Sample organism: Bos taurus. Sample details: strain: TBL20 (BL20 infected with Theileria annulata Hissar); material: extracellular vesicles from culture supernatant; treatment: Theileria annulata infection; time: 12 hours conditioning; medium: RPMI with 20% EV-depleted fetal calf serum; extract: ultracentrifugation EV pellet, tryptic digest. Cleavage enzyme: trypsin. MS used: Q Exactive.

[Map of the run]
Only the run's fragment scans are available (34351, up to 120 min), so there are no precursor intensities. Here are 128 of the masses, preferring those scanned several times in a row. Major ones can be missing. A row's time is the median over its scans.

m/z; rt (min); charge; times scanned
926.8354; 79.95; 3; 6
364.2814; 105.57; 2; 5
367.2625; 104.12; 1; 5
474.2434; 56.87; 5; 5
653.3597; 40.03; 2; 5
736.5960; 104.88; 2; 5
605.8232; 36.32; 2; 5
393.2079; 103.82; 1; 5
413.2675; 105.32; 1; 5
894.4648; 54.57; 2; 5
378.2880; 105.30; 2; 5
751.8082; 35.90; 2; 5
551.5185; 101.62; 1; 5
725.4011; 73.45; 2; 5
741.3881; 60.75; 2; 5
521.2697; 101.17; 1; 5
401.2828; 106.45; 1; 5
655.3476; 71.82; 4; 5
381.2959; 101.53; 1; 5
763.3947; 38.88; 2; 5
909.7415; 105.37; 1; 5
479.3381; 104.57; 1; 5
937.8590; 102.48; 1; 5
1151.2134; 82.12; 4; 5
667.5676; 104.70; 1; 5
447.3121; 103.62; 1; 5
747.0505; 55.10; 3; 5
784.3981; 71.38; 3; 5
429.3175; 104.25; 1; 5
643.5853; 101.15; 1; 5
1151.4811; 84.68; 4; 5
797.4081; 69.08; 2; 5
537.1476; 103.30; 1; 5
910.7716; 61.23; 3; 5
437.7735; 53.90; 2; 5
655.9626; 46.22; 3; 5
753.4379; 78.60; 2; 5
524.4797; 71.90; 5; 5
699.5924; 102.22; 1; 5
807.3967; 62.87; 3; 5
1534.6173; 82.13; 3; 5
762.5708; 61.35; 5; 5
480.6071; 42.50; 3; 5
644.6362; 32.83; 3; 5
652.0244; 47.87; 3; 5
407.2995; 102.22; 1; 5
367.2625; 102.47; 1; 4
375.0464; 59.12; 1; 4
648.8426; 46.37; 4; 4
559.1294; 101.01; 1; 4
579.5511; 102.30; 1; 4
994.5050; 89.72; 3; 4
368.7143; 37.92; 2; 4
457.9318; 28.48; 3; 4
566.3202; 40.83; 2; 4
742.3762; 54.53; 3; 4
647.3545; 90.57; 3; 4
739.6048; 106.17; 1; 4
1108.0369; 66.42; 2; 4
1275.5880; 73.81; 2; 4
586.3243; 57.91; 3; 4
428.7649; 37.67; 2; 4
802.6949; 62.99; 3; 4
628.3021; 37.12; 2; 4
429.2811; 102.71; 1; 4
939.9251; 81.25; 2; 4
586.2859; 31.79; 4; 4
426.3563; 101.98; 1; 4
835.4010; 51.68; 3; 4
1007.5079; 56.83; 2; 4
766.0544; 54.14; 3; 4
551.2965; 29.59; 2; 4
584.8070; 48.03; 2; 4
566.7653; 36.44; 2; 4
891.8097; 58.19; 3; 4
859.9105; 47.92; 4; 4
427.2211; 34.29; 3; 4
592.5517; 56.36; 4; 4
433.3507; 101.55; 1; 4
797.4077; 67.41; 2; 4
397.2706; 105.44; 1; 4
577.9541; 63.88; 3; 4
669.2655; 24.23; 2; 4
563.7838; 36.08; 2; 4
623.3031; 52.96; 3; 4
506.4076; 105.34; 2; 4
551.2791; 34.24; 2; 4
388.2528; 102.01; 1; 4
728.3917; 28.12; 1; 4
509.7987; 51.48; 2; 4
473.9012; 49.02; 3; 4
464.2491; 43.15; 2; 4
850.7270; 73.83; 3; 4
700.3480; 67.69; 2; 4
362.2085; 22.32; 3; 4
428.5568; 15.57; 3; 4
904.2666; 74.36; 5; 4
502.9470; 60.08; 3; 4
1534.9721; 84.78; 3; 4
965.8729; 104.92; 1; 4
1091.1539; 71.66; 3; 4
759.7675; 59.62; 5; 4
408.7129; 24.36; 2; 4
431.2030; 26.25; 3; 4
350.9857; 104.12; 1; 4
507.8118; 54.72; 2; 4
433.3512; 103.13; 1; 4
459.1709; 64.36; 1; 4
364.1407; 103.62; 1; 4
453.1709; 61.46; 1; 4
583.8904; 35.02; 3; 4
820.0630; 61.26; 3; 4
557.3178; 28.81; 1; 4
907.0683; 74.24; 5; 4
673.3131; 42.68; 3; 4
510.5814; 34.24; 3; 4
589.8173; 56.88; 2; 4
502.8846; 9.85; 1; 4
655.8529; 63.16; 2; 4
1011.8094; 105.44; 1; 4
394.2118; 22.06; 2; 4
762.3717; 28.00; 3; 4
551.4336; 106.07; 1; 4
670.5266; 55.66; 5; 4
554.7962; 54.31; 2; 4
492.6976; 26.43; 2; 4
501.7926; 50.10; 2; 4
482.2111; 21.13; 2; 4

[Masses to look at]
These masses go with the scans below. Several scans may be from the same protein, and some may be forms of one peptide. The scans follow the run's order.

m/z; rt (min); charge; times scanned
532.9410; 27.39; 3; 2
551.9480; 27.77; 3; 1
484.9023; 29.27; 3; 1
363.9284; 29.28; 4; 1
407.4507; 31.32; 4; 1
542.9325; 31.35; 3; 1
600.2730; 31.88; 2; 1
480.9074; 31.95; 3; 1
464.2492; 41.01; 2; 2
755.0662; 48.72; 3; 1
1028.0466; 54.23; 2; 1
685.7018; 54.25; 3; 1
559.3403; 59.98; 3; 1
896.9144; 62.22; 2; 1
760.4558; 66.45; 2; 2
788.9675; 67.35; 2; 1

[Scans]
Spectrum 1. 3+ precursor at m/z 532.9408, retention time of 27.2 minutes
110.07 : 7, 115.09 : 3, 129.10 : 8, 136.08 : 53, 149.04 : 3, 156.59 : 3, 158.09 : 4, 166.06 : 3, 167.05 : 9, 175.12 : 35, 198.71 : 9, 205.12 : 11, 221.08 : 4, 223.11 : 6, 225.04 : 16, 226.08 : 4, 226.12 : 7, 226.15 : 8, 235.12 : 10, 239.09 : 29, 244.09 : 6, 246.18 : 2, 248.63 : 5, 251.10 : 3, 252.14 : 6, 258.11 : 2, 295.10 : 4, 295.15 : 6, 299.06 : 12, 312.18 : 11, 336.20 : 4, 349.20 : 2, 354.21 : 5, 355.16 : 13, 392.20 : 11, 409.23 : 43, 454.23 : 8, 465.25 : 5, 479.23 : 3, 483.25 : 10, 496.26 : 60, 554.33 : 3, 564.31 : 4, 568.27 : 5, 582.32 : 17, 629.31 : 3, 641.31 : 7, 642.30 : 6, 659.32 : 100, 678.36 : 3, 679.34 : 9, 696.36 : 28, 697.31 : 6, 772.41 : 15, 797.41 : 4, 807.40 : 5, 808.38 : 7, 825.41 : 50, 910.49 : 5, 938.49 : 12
Candidates:
* KPQEVNELYSPHR - 99%
Interpreted peaks: 110.07 -> Imm-H, 136.08 -> Imm-Y, 156.59 -> y2++, 158.09 -> y1-NH3, 175.12 -> y1, 205.12 -> y3++, 223.11 -> internal YS-CO, 226.08 -> internal NE-H2O, 226.12 -> internal PQ, 226.15 -> b2, 235.12 -> internal PH, 244.09 -> internal NE, 248.63 -> y4++, 251.10 -> internal YS, 258.11 -> internal QE, 295.15 -> y2-NH3, 312.18 -> y2, 336.20 -> b3-H2O, 354.21 -> b3, 355.16 -> internal PQE, 392.20 -> y3-NH3, 409.23 -> y3, 454.23 -> internal PQEV, 465.25 -> b4-H2O, 479.23 -> y4-NH3, 483.25 -> b4, 496.26 -> y4, 554.33 -> a5, 564.31 -> b5-H2O, 568.27 -> internal PQEVN, 582.32 -> b5, 641.31 -> y5-H2O, 642.30 -> y5-NH3, 659.32 -> y5, 678.36 -> b6-H2O, 679.34 -> b6-NH3, 696.36 -> b6, 772.41 -> y6, 797.41 -> a7, 807.40 -> b7-H2O, 808.38 -> b7-NH3, 825.41 -> b7, 910.49 -> a8, 938.49 -> b8

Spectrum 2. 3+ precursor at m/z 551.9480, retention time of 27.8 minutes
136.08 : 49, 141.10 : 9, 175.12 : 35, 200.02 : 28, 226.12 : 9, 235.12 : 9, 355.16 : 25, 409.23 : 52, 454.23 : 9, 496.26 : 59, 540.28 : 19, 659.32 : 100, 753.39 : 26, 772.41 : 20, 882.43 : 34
Relative to scan 1, the neutral mass is about 57.02 Da heavier. The peaks in common include that scan's y1, y3, y4, y5 and y6. Moved by the same mass: that scan's b4 to 540.28, b6 to 753.39, b7 to 882.43.
Candidates:
* [Carbamidomethyl]-KPQEVNELYSPHR - 70%
Interpreted peaks: 136.08 -> Imm-Y, 175.12 -> y1, 226.12 -> internal PQ, 235.12 -> internal PH, 355.16 -> internal PQE, 409.23 -> y3, 454.23 -> internal PQEV, 496.26 -> y4, 540.28 -> b4, 659.32 -> y5, 753.39 -> b6, 772.41 -> y6, 882.43 -> b7

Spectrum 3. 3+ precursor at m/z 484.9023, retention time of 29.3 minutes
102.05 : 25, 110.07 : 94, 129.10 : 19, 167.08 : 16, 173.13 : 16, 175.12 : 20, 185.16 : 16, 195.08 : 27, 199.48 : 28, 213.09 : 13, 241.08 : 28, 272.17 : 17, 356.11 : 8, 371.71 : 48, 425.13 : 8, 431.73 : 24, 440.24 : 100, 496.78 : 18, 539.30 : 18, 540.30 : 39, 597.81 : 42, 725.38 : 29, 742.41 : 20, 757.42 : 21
Candidates:
* EEDSIHWQRPR - 99%
Interpreted peaks: 102.05 -> a1, 110.07 -> Imm-H, 175.12 -> y1, 241.08 -> b2-H2O, 272.17 -> y2, 356.11 -> b3-H2O, 371.71 -> y5++, 431.73 -> y6-NH3++, 440.24 -> y6++, 496.78 -> y7++, 539.30 -> y4-NH3, 540.30 -> y8++, 597.81 -> y9++, 725.38 -> y5-NH3, 742.41 -> y5

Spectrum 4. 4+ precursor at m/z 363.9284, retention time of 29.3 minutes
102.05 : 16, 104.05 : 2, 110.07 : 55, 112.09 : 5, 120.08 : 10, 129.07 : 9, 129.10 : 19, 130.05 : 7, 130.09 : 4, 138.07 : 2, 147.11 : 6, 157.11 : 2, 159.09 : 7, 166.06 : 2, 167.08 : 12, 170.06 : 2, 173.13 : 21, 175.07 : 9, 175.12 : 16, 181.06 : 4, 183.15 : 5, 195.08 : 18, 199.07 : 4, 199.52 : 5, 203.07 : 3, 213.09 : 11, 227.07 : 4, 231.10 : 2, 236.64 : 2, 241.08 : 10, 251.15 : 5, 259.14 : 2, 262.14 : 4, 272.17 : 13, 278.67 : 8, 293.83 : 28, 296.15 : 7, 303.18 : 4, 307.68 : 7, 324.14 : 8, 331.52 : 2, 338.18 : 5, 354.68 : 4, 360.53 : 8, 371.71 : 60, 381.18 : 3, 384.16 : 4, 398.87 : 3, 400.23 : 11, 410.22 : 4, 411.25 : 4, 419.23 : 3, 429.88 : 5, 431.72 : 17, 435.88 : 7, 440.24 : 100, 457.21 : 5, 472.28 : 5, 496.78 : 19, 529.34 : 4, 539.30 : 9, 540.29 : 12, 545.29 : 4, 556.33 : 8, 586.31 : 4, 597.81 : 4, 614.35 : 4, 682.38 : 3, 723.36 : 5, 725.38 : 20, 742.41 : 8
The same neutral mass as scan 3, in a different charge state and at about the same time. The peaks in common include scan 3's y1, y2, y5, y5++, y6++, y7++, y8++ and y9++.
Candidates:
* EEDSIHWQRPR - 99%
Interpreted peaks: 102.05 -> a1, 110.07 -> Imm-H, 112.09 -> Imm-R-NH3, 157.11 -> y1-H2O, 159.09 -> Imm-W, 175.07 -> internal DS-CO, 175.12 -> y1, 203.07 -> internal DS, 231.10 -> a2, 241.08 -> b2-H2O, 251.15 -> internal IH, 272.17 -> y2, 278.67 -> y4++, 293.83 -> y6+++, 296.15 -> internal HW-CO, 324.14 -> internal HW, 331.52 -> y7+++, 338.18 -> internal SIH, 360.53 -> y8+++, 371.71 -> y5++, 398.87 -> y9+++, 411.25 -> y3-NH3, 431.72 -> y6-NH3++, 440.24 -> y6++, 496.78 -> y7++, 539.30 -> y4-NH3, 540.29 -> y8++, 556.33 -> y4, 597.81 -> y9++, 725.38 -> y5-NH3, 742.41 -> y5

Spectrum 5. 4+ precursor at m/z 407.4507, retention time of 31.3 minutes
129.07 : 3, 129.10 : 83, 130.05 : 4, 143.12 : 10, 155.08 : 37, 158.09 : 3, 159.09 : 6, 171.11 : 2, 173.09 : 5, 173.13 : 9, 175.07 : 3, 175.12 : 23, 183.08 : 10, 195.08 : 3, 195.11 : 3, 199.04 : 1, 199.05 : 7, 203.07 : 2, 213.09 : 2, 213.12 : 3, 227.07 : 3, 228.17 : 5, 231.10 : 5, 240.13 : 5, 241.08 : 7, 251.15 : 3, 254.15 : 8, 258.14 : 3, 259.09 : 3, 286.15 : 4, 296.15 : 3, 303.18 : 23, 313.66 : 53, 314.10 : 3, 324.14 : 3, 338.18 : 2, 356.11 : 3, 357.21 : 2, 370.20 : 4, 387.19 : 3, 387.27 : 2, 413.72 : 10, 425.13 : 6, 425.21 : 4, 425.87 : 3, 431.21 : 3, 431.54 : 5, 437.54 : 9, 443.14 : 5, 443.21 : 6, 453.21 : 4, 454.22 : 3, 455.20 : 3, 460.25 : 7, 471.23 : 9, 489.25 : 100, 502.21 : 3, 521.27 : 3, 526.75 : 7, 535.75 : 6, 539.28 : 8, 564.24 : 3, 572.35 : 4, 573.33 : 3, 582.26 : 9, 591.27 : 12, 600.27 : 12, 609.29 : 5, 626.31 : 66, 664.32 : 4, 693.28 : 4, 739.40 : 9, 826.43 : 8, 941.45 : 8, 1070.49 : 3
Candidates:
* EAVKEEDSIHWQR - 99%
Interpreted peaks: 143.12 -> internal AV-CO, 158.09 -> y1-NH3, 159.09 -> Imm-W, 171.11 -> internal AV, 173.09 -> a2, 175.07 -> internal DS-CO, 175.12 -> y1, 183.08 -> b2-H2O, 203.07 -> internal DS, 228.17 -> internal VK, 231.10 -> internal EE-CO, 240.13 -> internal KE-H2O, 241.08 -> internal EE-H2O, 251.15 -> internal IH, 258.14 -> internal KE, 259.09 -> internal EE, 286.15 -> y2-NH3, 296.15 -> internal HW-CO, 303.18 -> y2, 313.66 -> y4++, 324.14 -> internal HW, 338.18 -> internal SIH, 357.21 -> internal VKE, 370.20 -> y5++, 413.72 -> y6++, 443.21 -> y10+++, 453.21 -> internal DSIH, 471.23 -> y7++, 489.25 -> y3, 502.21 -> internal KEED, 526.75 -> y8-H2O++, 535.75 -> y8++, 539.28 -> b5-H2O, 591.27 -> y9-H2O++, 600.27 -> y9++, 609.29 -> y4-NH3, 626.31 -> y4, 664.32 -> y10++, 739.40 -> y5, 826.43 -> y6, 941.45 -> y7, 1070.49 -> y8

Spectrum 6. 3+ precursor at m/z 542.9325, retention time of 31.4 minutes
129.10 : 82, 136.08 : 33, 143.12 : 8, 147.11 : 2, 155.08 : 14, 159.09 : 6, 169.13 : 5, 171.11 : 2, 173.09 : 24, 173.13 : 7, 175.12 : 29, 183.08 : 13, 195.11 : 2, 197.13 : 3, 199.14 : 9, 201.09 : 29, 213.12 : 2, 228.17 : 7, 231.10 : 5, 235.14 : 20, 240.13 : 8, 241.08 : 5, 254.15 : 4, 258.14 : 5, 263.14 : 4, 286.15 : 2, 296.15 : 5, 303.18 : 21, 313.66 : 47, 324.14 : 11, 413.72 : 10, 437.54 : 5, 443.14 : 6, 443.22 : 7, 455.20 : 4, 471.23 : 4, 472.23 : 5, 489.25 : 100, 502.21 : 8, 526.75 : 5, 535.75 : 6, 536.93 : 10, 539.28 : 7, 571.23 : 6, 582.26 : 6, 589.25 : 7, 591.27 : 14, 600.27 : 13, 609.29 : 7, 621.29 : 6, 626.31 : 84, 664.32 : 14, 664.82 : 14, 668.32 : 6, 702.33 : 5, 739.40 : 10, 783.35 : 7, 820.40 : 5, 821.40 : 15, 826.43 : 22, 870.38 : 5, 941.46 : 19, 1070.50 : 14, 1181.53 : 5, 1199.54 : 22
The same neutral mass as scan 5, in a different charge state and at about the same time. Recurring here: that scan's y6++, y7, y7++, y8, y8++, y9++, y10++ and y10+++.
Candidates:
* EAVKEEDSIHWQR - 99%
Interpreted peaks: 143.12 -> internal AV-CO, 159.09 -> Imm-W, 171.11 -> internal AV, 173.09 -> a2, 175.12 -> y1, 183.08 -> b2-H2O, 201.09 -> b2, 228.17 -> internal VK, 240.13 -> internal KE-H2O, 258.14 -> internal KE, 286.15 -> y2-NH3, 296.15 -> internal HW-CO, 303.18 -> y2, 313.66 -> y4++, 324.14 -> internal HW, 413.72 -> y6++, 443.22 -> y10+++, 471.23 -> y7++, 472.23 -> y3-NH3, 489.25 -> y3, 502.21 -> internal KEED, 526.75 -> y8-H2O++, 535.75 -> y8++, 536.93 -> prec-H2O+++, 539.28 -> b5-H2O, 591.27 -> y9-H2O++, 600.27 -> y9++, 609.29 -> y4-NH3, 626.31 -> y4, 664.32 -> y10++, 664.82 -> y10++ M+1, 668.32 -> b6-H2O, 739.40 -> y5, 783.35 -> b7-H2O, 826.43 -> y6, 870.38 -> b8-H2O, 941.46 -> y7, 1070.50 -> y8, 1181.53 -> y9-H2O, 1199.54 -> y9

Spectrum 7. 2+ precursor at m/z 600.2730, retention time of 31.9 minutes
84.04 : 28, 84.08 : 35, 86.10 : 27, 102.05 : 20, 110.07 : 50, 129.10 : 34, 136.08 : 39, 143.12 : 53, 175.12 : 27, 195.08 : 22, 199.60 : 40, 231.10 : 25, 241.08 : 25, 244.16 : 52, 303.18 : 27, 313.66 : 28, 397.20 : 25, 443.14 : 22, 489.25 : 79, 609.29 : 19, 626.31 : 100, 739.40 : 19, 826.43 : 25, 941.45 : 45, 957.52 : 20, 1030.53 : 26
Against scan 4, the neutral mass is about 253.15 Da lighter. Shared peaks include scan 4's y1. Shifted by that mass, divided by the ion's charge: scan 4's y4 to 303.18 (y2 here), y5 to 489.25 (y3 here), y6++ to 313.66 (y4++ here).
Candidates:
* EEDSIHWQR - 99%
Interpreted peaks: 84.04 -> Imm-E-H2O, 86.10 -> Imm-L/I, 102.05 -> a1, 110.07 -> Imm-H, 175.12 -> y1, 231.10 -> a2, 241.08 -> b2-H2O, 303.18 -> y2, 313.66 -> y4++, 443.14 -> b4-H2O, 489.25 -> y3, 609.29 -> y4-NH3, 626.31 -> y4, 739.40 -> y5, 826.43 -> y6, 941.45 -> y7

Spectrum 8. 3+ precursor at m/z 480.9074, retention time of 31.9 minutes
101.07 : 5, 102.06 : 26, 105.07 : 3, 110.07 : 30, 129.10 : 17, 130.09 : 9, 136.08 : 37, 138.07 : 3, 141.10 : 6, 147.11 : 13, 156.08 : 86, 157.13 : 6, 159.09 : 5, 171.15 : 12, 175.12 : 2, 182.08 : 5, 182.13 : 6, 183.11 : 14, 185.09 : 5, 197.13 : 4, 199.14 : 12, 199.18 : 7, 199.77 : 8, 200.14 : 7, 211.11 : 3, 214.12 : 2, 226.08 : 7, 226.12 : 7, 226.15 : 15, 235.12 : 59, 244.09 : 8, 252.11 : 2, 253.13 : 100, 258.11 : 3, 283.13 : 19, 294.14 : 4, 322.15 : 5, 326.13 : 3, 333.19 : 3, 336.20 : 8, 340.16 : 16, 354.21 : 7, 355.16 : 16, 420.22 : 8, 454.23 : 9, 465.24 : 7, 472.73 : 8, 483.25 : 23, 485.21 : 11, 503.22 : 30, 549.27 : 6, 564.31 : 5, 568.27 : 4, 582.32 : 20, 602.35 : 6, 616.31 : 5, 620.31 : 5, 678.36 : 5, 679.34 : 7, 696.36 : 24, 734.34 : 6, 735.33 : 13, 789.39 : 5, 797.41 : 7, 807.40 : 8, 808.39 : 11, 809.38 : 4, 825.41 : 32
Against scan 1, the neutral mass is about 156.10 Da lighter. Recurring here: scan 1's b2, b3, b4, b5, b6 and b7. Moved by the same mass: that scan's y2 to 156.08 (y1 here), y3 to 253.13 (y2 here), y4 to 340.16 (y3 here), y5 to 503.22 (y4 here), y6 to 616.31 (y5 here).
Candidates:
* KPQEVNELYSPH - 99%
Interpreted peaks: 101.07 -> Imm-Q, 102.06 -> Imm-E, 105.07 -> b2-NH3++, 110.07 -> Imm-H, 136.08 -> Imm-Y, 138.07 -> y1-H2O, 156.08 -> y1, 185.09 -> internal SP, 214.12 -> internal VN, 226.08 -> internal NE-H2O, 226.12 -> internal PQ, 226.15 -> b2, 235.12 -> y2-H2O, 244.09 -> internal NE, 252.11 -> y4++, 253.13 -> y2, 258.11 -> internal QE, 322.15 -> y3-H2O, 336.20 -> b3-H2O, 340.16 -> y3, 354.21 -> b3, 355.16 -> internal PQE, 454.23 -> internal PQEV, 465.24 -> b4-H2O, 483.25 -> b4, 485.21 -> y4-H2O, 503.22 -> y4, 564.31 -> b5-H2O, 568.27 -> internal PQEVN, 582.32 -> b5, 616.31 -> y5, 678.36 -> b6-H2O, 679.34 -> b6-NH3, 696.36 -> b6, 797.41 -> a7, 807.40 -> b7-H2O, 808.39 -> b7-NH3, 825.41 -> b7

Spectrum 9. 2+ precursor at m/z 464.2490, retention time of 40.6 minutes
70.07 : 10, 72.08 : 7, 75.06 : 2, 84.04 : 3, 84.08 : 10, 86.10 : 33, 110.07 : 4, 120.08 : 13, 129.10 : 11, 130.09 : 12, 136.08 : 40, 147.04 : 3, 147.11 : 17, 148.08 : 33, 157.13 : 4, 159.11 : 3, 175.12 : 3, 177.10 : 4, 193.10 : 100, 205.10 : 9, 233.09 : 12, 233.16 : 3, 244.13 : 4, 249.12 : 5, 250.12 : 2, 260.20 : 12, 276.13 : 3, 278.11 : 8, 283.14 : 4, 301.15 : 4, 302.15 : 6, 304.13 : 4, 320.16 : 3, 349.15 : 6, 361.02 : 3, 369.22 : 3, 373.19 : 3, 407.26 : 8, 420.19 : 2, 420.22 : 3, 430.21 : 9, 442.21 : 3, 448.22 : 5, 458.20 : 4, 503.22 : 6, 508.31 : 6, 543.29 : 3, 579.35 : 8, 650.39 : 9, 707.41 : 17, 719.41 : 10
Candidates:
* [Carbamidomethyl]-YGAATFIK - 90%
Interpreted peaks: 84.08 -> Imm-K-NH3, 86.10 -> Imm-L/I, 120.08 -> Imm-F, 129.10 -> y1-H2O, 130.09 -> y1-NH3, 136.08 -> Imm-Y, 147.11 -> y1, 193.10 -> a1, 244.13 -> internal AAT, 249.12 -> internal TF, 250.12 -> a2, 260.20 -> y2, 278.11 -> b2, 301.15 -> internal GAAT, 302.15 -> internal ATF-H2O, 320.16 -> internal ATF, 349.15 -> b3, 407.26 -> y3, 420.19 -> b4, 503.22 -> b5-H2O, 508.31 -> y4, 579.35 -> y5, 650.39 -> y6, 707.41 -> y7

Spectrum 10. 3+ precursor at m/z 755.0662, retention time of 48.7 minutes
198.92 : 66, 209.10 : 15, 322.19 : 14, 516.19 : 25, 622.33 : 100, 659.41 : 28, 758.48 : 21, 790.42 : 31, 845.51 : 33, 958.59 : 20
Candidates:
* AHLTAQPAPSSEDLSVATQIVK - 90%
Interpreted peaks: 209.10 -> b2, 322.19 -> b3, 516.19 -> internal PSSED, 622.33 -> b6, 659.41 -> y6, 758.48 -> y7, 790.42 -> b8, 845.51 -> y8, 958.59 -> y9

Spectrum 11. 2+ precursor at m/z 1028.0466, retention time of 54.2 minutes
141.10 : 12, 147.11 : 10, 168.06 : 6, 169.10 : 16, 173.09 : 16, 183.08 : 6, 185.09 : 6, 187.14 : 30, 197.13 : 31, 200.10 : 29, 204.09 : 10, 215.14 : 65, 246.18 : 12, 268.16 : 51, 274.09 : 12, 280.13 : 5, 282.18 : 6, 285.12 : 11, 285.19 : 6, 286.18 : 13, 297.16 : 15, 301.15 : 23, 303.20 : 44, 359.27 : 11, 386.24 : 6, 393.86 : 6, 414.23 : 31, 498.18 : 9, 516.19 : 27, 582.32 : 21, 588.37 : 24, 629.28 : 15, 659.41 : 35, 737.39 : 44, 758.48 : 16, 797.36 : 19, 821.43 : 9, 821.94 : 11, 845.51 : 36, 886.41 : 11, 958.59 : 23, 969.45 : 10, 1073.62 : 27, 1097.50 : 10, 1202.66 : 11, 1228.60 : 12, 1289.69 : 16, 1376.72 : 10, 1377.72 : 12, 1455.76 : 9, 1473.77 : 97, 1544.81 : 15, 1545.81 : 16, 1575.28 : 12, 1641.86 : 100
Compared with scan 10, this peptide measures about 208.10 Da lighter. Recurring here: scan 10's y6, y7, y8 and y9. Moved by the same mass: scan 10's b6 to 414.23 (b4 here), b8 to 582.32 (b6 here).
Candidates:
* LTAQPAPSSEDLSVATQIVK - 99%
Interpreted peaks: 141.10 -> internal PA-CO, 147.11 -> y1, 169.10 -> internal PA, 173.09 -> internal TA, 185.09 -> internal PS, 187.14 -> a2, 197.13 -> b2-H2O, 200.10 -> internal AQ, 215.14 -> b2, 246.18 -> y2, 268.16 -> b3-H2O, 286.18 -> b3, 297.16 -> internal AQP, 301.15 -> internal TAQ, 359.27 -> y3, 386.24 -> a4, 414.23 -> b4, 516.19 -> internal PSSED, 582.32 -> b6, 588.37 -> y5, 629.28 -> internal PSSEDL, 659.41 -> y6, 737.39 -> y14++, 758.48 -> y7, 821.43 -> y16++, 821.94 -> y16++ M+1, 845.51 -> y8, 958.59 -> y9, 1073.62 -> y10, 1097.50 -> b11, 1202.66 -> y11, 1289.69 -> y12, 1376.72 -> y13, 1377.72 -> y13 M+1, 1455.76 -> y14-H2O, 1473.77 -> y14, 1544.81 -> y15, 1545.81 -> y15 M+1, 1641.86 -> y16

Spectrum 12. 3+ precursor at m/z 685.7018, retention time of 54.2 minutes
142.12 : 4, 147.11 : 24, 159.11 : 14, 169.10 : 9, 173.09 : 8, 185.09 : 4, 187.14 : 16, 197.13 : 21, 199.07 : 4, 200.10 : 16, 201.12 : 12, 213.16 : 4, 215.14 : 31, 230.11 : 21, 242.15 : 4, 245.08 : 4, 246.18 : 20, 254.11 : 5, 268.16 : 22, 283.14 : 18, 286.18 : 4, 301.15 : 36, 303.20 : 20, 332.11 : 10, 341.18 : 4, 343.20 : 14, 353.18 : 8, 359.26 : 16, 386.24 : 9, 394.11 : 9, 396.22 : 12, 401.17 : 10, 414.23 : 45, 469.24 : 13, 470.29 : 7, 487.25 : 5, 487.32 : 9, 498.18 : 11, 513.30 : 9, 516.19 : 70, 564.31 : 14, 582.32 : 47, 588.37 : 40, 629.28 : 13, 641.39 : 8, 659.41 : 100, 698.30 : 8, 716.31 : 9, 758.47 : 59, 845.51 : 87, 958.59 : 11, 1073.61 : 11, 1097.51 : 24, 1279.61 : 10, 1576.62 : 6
The same neutral mass as scan 11, at another charge and at about the same time. Shared peaks include scan 11's y2, y3, y5, y6, y7, y8, y9 and y10.
Candidates:
* LTAQPAPSSEDLSVATQIVK - 99%
Interpreted peaks: 147.11 -> y1, 169.10 -> internal PA, 173.09 -> internal TA, 185.09 -> internal PS, 187.14 -> a2, 197.13 -> b2-H2O, 200.10 -> internal AQ, 201.12 -> internal LS, 213.16 -> internal IV, 215.14 -> b2, 230.11 -> internal TQ, 242.15 -> internal QI, 245.08 -> internal ED, 246.18 -> y2, 268.16 -> b3-H2O, 283.14 -> internal TAQ-H2O, 286.18 -> b3, 301.15 -> internal TAQ, 332.11 -> internal SED, 343.20 -> internal TQI, 353.18 -> internal PAPS, 359.26 -> y3, 386.24 -> a4, 396.22 -> b4-H2O, 401.17 -> internal PSSE, 414.23 -> b4, 470.29 -> y4-NH3, 487.32 -> y4, 516.19 -> internal PSSED, 564.31 -> b6-H2O, 582.32 -> b6, 588.37 -> y5, 629.28 -> internal PSSEDL, 641.39 -> y6-H2O, 659.41 -> y6, 758.47 -> y7, 845.51 -> y8, 958.59 -> y9, 1073.61 -> y10, 1097.51 -> b11, 1279.61 -> b13-H2O

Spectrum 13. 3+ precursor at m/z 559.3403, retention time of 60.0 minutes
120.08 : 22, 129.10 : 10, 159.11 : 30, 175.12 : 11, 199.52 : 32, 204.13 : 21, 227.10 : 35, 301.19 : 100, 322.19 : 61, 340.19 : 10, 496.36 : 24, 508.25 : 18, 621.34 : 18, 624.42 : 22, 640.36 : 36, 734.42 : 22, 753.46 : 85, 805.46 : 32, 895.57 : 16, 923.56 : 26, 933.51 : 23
Candidates:
* RLLLQEVALPEIPGK - 99%
Interpreted peaks: 129.10 -> y1-H2O, 204.13 -> y2, 227.10 -> internal PE, 301.19 -> y3, 340.19 -> internal LPE, 496.36 -> b4, 624.42 -> b5, 640.36 -> y6, 753.46 -> b6, 895.57 -> a8, 923.56 -> b8
Probably mixed in: SVQALIADFR, 2+, precursor 560.31. Ions: 175.12 -> y1, 322.19 -> y2, 508.25 -> y4, 621.34 -> y5, 734.42 -> y6, 805.46 -> y7, 933.51 -> y8

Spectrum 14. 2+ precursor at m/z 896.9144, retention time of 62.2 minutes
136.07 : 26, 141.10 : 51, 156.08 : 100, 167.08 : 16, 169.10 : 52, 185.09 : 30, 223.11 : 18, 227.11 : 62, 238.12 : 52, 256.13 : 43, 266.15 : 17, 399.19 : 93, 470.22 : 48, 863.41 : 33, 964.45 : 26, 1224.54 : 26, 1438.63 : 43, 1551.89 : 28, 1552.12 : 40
Candidates:
* APSVDVEMTSYC[Carbamidomethyl]LLAH - 99%
Interpreted peaks: 136.07 -> Imm-Y, 141.10 -> a2, 156.08 -> y1, 167.08 -> internal PS-H2O, 169.10 -> b2, 185.09 -> internal PS, 227.11 -> y2, 238.12 -> b3-H2O, 256.13 -> b3, 399.19 -> internal PSVD, 470.22 -> b5, 863.41 -> y7, 964.45 -> y8, 1224.54 -> y10, 1438.63 -> y12

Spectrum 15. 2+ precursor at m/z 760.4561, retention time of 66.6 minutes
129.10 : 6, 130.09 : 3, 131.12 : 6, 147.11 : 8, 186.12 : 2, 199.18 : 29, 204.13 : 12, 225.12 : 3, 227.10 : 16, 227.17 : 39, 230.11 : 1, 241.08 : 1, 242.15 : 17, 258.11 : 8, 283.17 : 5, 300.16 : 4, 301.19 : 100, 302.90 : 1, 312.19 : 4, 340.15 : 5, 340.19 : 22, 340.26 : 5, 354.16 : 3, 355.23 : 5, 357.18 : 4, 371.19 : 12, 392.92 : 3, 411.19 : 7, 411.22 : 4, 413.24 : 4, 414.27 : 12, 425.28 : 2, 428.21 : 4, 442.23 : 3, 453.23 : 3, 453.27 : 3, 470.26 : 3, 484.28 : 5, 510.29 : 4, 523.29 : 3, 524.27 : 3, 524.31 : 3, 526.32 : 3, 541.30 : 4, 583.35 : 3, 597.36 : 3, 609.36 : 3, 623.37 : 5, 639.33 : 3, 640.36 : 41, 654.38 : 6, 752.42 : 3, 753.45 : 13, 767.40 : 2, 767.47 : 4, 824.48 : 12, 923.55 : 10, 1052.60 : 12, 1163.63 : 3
Against scan 13, this peptide measures about 156.10 Da lighter. The peaks in common include scan 13's y2, y3 and y6. Shifted by that mass: that scan's b4 to 340.26 (b3 here), b6 to 597.36 (b5 here), b8 to 767.47 (b7 here).
Candidates:
* LLLQEVALPEIPGK - 99%
Interpreted peaks: 129.10 -> y1-H2O, 130.09 -> y1-NH3, 147.11 -> y1, 186.12 -> y2-H2O, 199.18 -> a2, 204.13 -> y2, 227.10 -> internal PE, 227.17 -> b2, 230.11 -> internal QE-CO, 242.15 -> internal LQ, 258.11 -> internal QE, 283.17 -> y3-H2O, 300.16 -> internal EVA, 301.19 -> y3, 340.19 -> internal LPE, 340.26 -> b3, 355.23 -> internal LLQ, 357.18 -> internal QEV, 371.19 -> internal LQE, 411.22 -> internal ALPE, 413.24 -> internal EVAL, 414.27 -> y4, 428.21 -> internal QEVA, 453.27 -> internal LPEI, 470.26 -> internal LQEV, 484.28 -> internal LLQE, 597.36 -> b5, 640.36 -> y6, 753.45 -> y7, 767.47 -> b7, 824.48 -> y8, 923.55 -> y9, 1052.60 -> y10, 1163.63 -> y11-NH3

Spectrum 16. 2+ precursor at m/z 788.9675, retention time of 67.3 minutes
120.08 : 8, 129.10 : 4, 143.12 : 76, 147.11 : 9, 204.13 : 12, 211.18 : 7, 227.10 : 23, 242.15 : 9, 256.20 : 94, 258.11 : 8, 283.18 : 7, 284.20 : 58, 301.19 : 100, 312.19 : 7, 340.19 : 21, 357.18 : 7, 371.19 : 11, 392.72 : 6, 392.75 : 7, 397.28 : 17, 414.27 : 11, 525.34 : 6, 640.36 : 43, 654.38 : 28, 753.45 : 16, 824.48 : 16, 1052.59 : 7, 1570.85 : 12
Compared with scan 15, this peptide measures about 57.02 Da heavier. Recurring here: that scan's y1, y2, y3, y4, y6 and y10. Shifted by that mass: that scan's b2 to 284.20, b3 to 397.28, b5 to 654.38, b7 to 824.48.
Candidates:
* [Carbamidomethyl]-LLLQEVALPEIPGK - 75%
Interpreted peaks: 129.10 -> y1-H2O, 143.12 -> a1, 147.11 -> y1, 204.13 -> y2, 227.10 -> internal PE, 242.15 -> internal LQ, 256.20 -> a2, 258.11 -> internal QE, 283.18 -> y3-H2O, 284.20 -> b2, 301.19 -> y3, 340.19 -> internal LPE, 357.18 -> internal QEV, 371.19 -> internal LQE, 397.28 -> b3, 414.27 -> y4, 525.34 -> b4, 640.36 -> y6, 654.38 -> b5, 753.45 -> b6, 824.48 -> b7, 1052.59 -> y10

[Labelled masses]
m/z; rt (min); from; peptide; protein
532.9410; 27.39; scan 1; KPQEVNELYSPHR; Pregnancy zone protein (F1MJK3)
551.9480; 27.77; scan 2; [Carbamidomethyl]-KPQEVNELYSPHR (uncertain); Pregnancy zone protein (F1MJK3), if the peptide is right
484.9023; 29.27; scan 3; EEDSIHWQRPR; Pregnancy zone protein (F1MJK3)
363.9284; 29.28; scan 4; EEDSIHWQRPR; Pregnancy zone protein (F1MJK3)
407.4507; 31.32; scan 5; EAVKEEDSIHWQR; Pregnancy zone protein (F1MJK3)
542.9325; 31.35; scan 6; EAVKEEDSIHWQR; Pregnancy zone protein (F1MJK3)
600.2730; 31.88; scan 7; EEDSIHWQR; Pregnancy zone protein (F1MJK3)
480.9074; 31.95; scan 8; KPQEVNELYSPH; Pregnancy zone protein (F1MJK3)
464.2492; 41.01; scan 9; [Carbamidomethyl]-YGAATFIK; Pregnancy zone protein (F1MJK3)
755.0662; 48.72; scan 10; AHLTAQPAPSSEDLSVATQIVK; Pregnancy zone protein (F1MJK3)
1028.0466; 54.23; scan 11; LTAQPAPSSEDLSVATQIVK; Pregnancy zone protein (F1MJK3)
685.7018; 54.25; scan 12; LTAQPAPSSEDLSVATQIVK; Pregnancy zone protein (F1MJK3)
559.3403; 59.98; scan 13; RLLLQEVALPEIPGK; Pregnancy zone protein (F1MJK3)
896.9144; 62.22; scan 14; APSVDVEMTSYC[Carbamidomethyl]LLAH; Pregnancy zone protein (F1MJK3)
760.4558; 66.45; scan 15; LLLQEVALPEIPGK; Pregnancy zone protein (F1MJK3)
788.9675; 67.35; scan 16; [Carbamidomethyl]-LLLQEVALPEIPGK (uncertain); Pregnancy zone protein (F1MJK3), if the peptide is right

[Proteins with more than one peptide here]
- Scans 1, 3, 4, 5, 6, 7, 8, 9, 10, 11, 12, 13, 14 and 15: 11 peptides of Pregnancy zone protein (LOC506828, F1MJK3). These scans cover residues 1187-1250, 1278-1285 and 1311-1325 of its 1491 residues. Scans 2 and 16 may belong here too.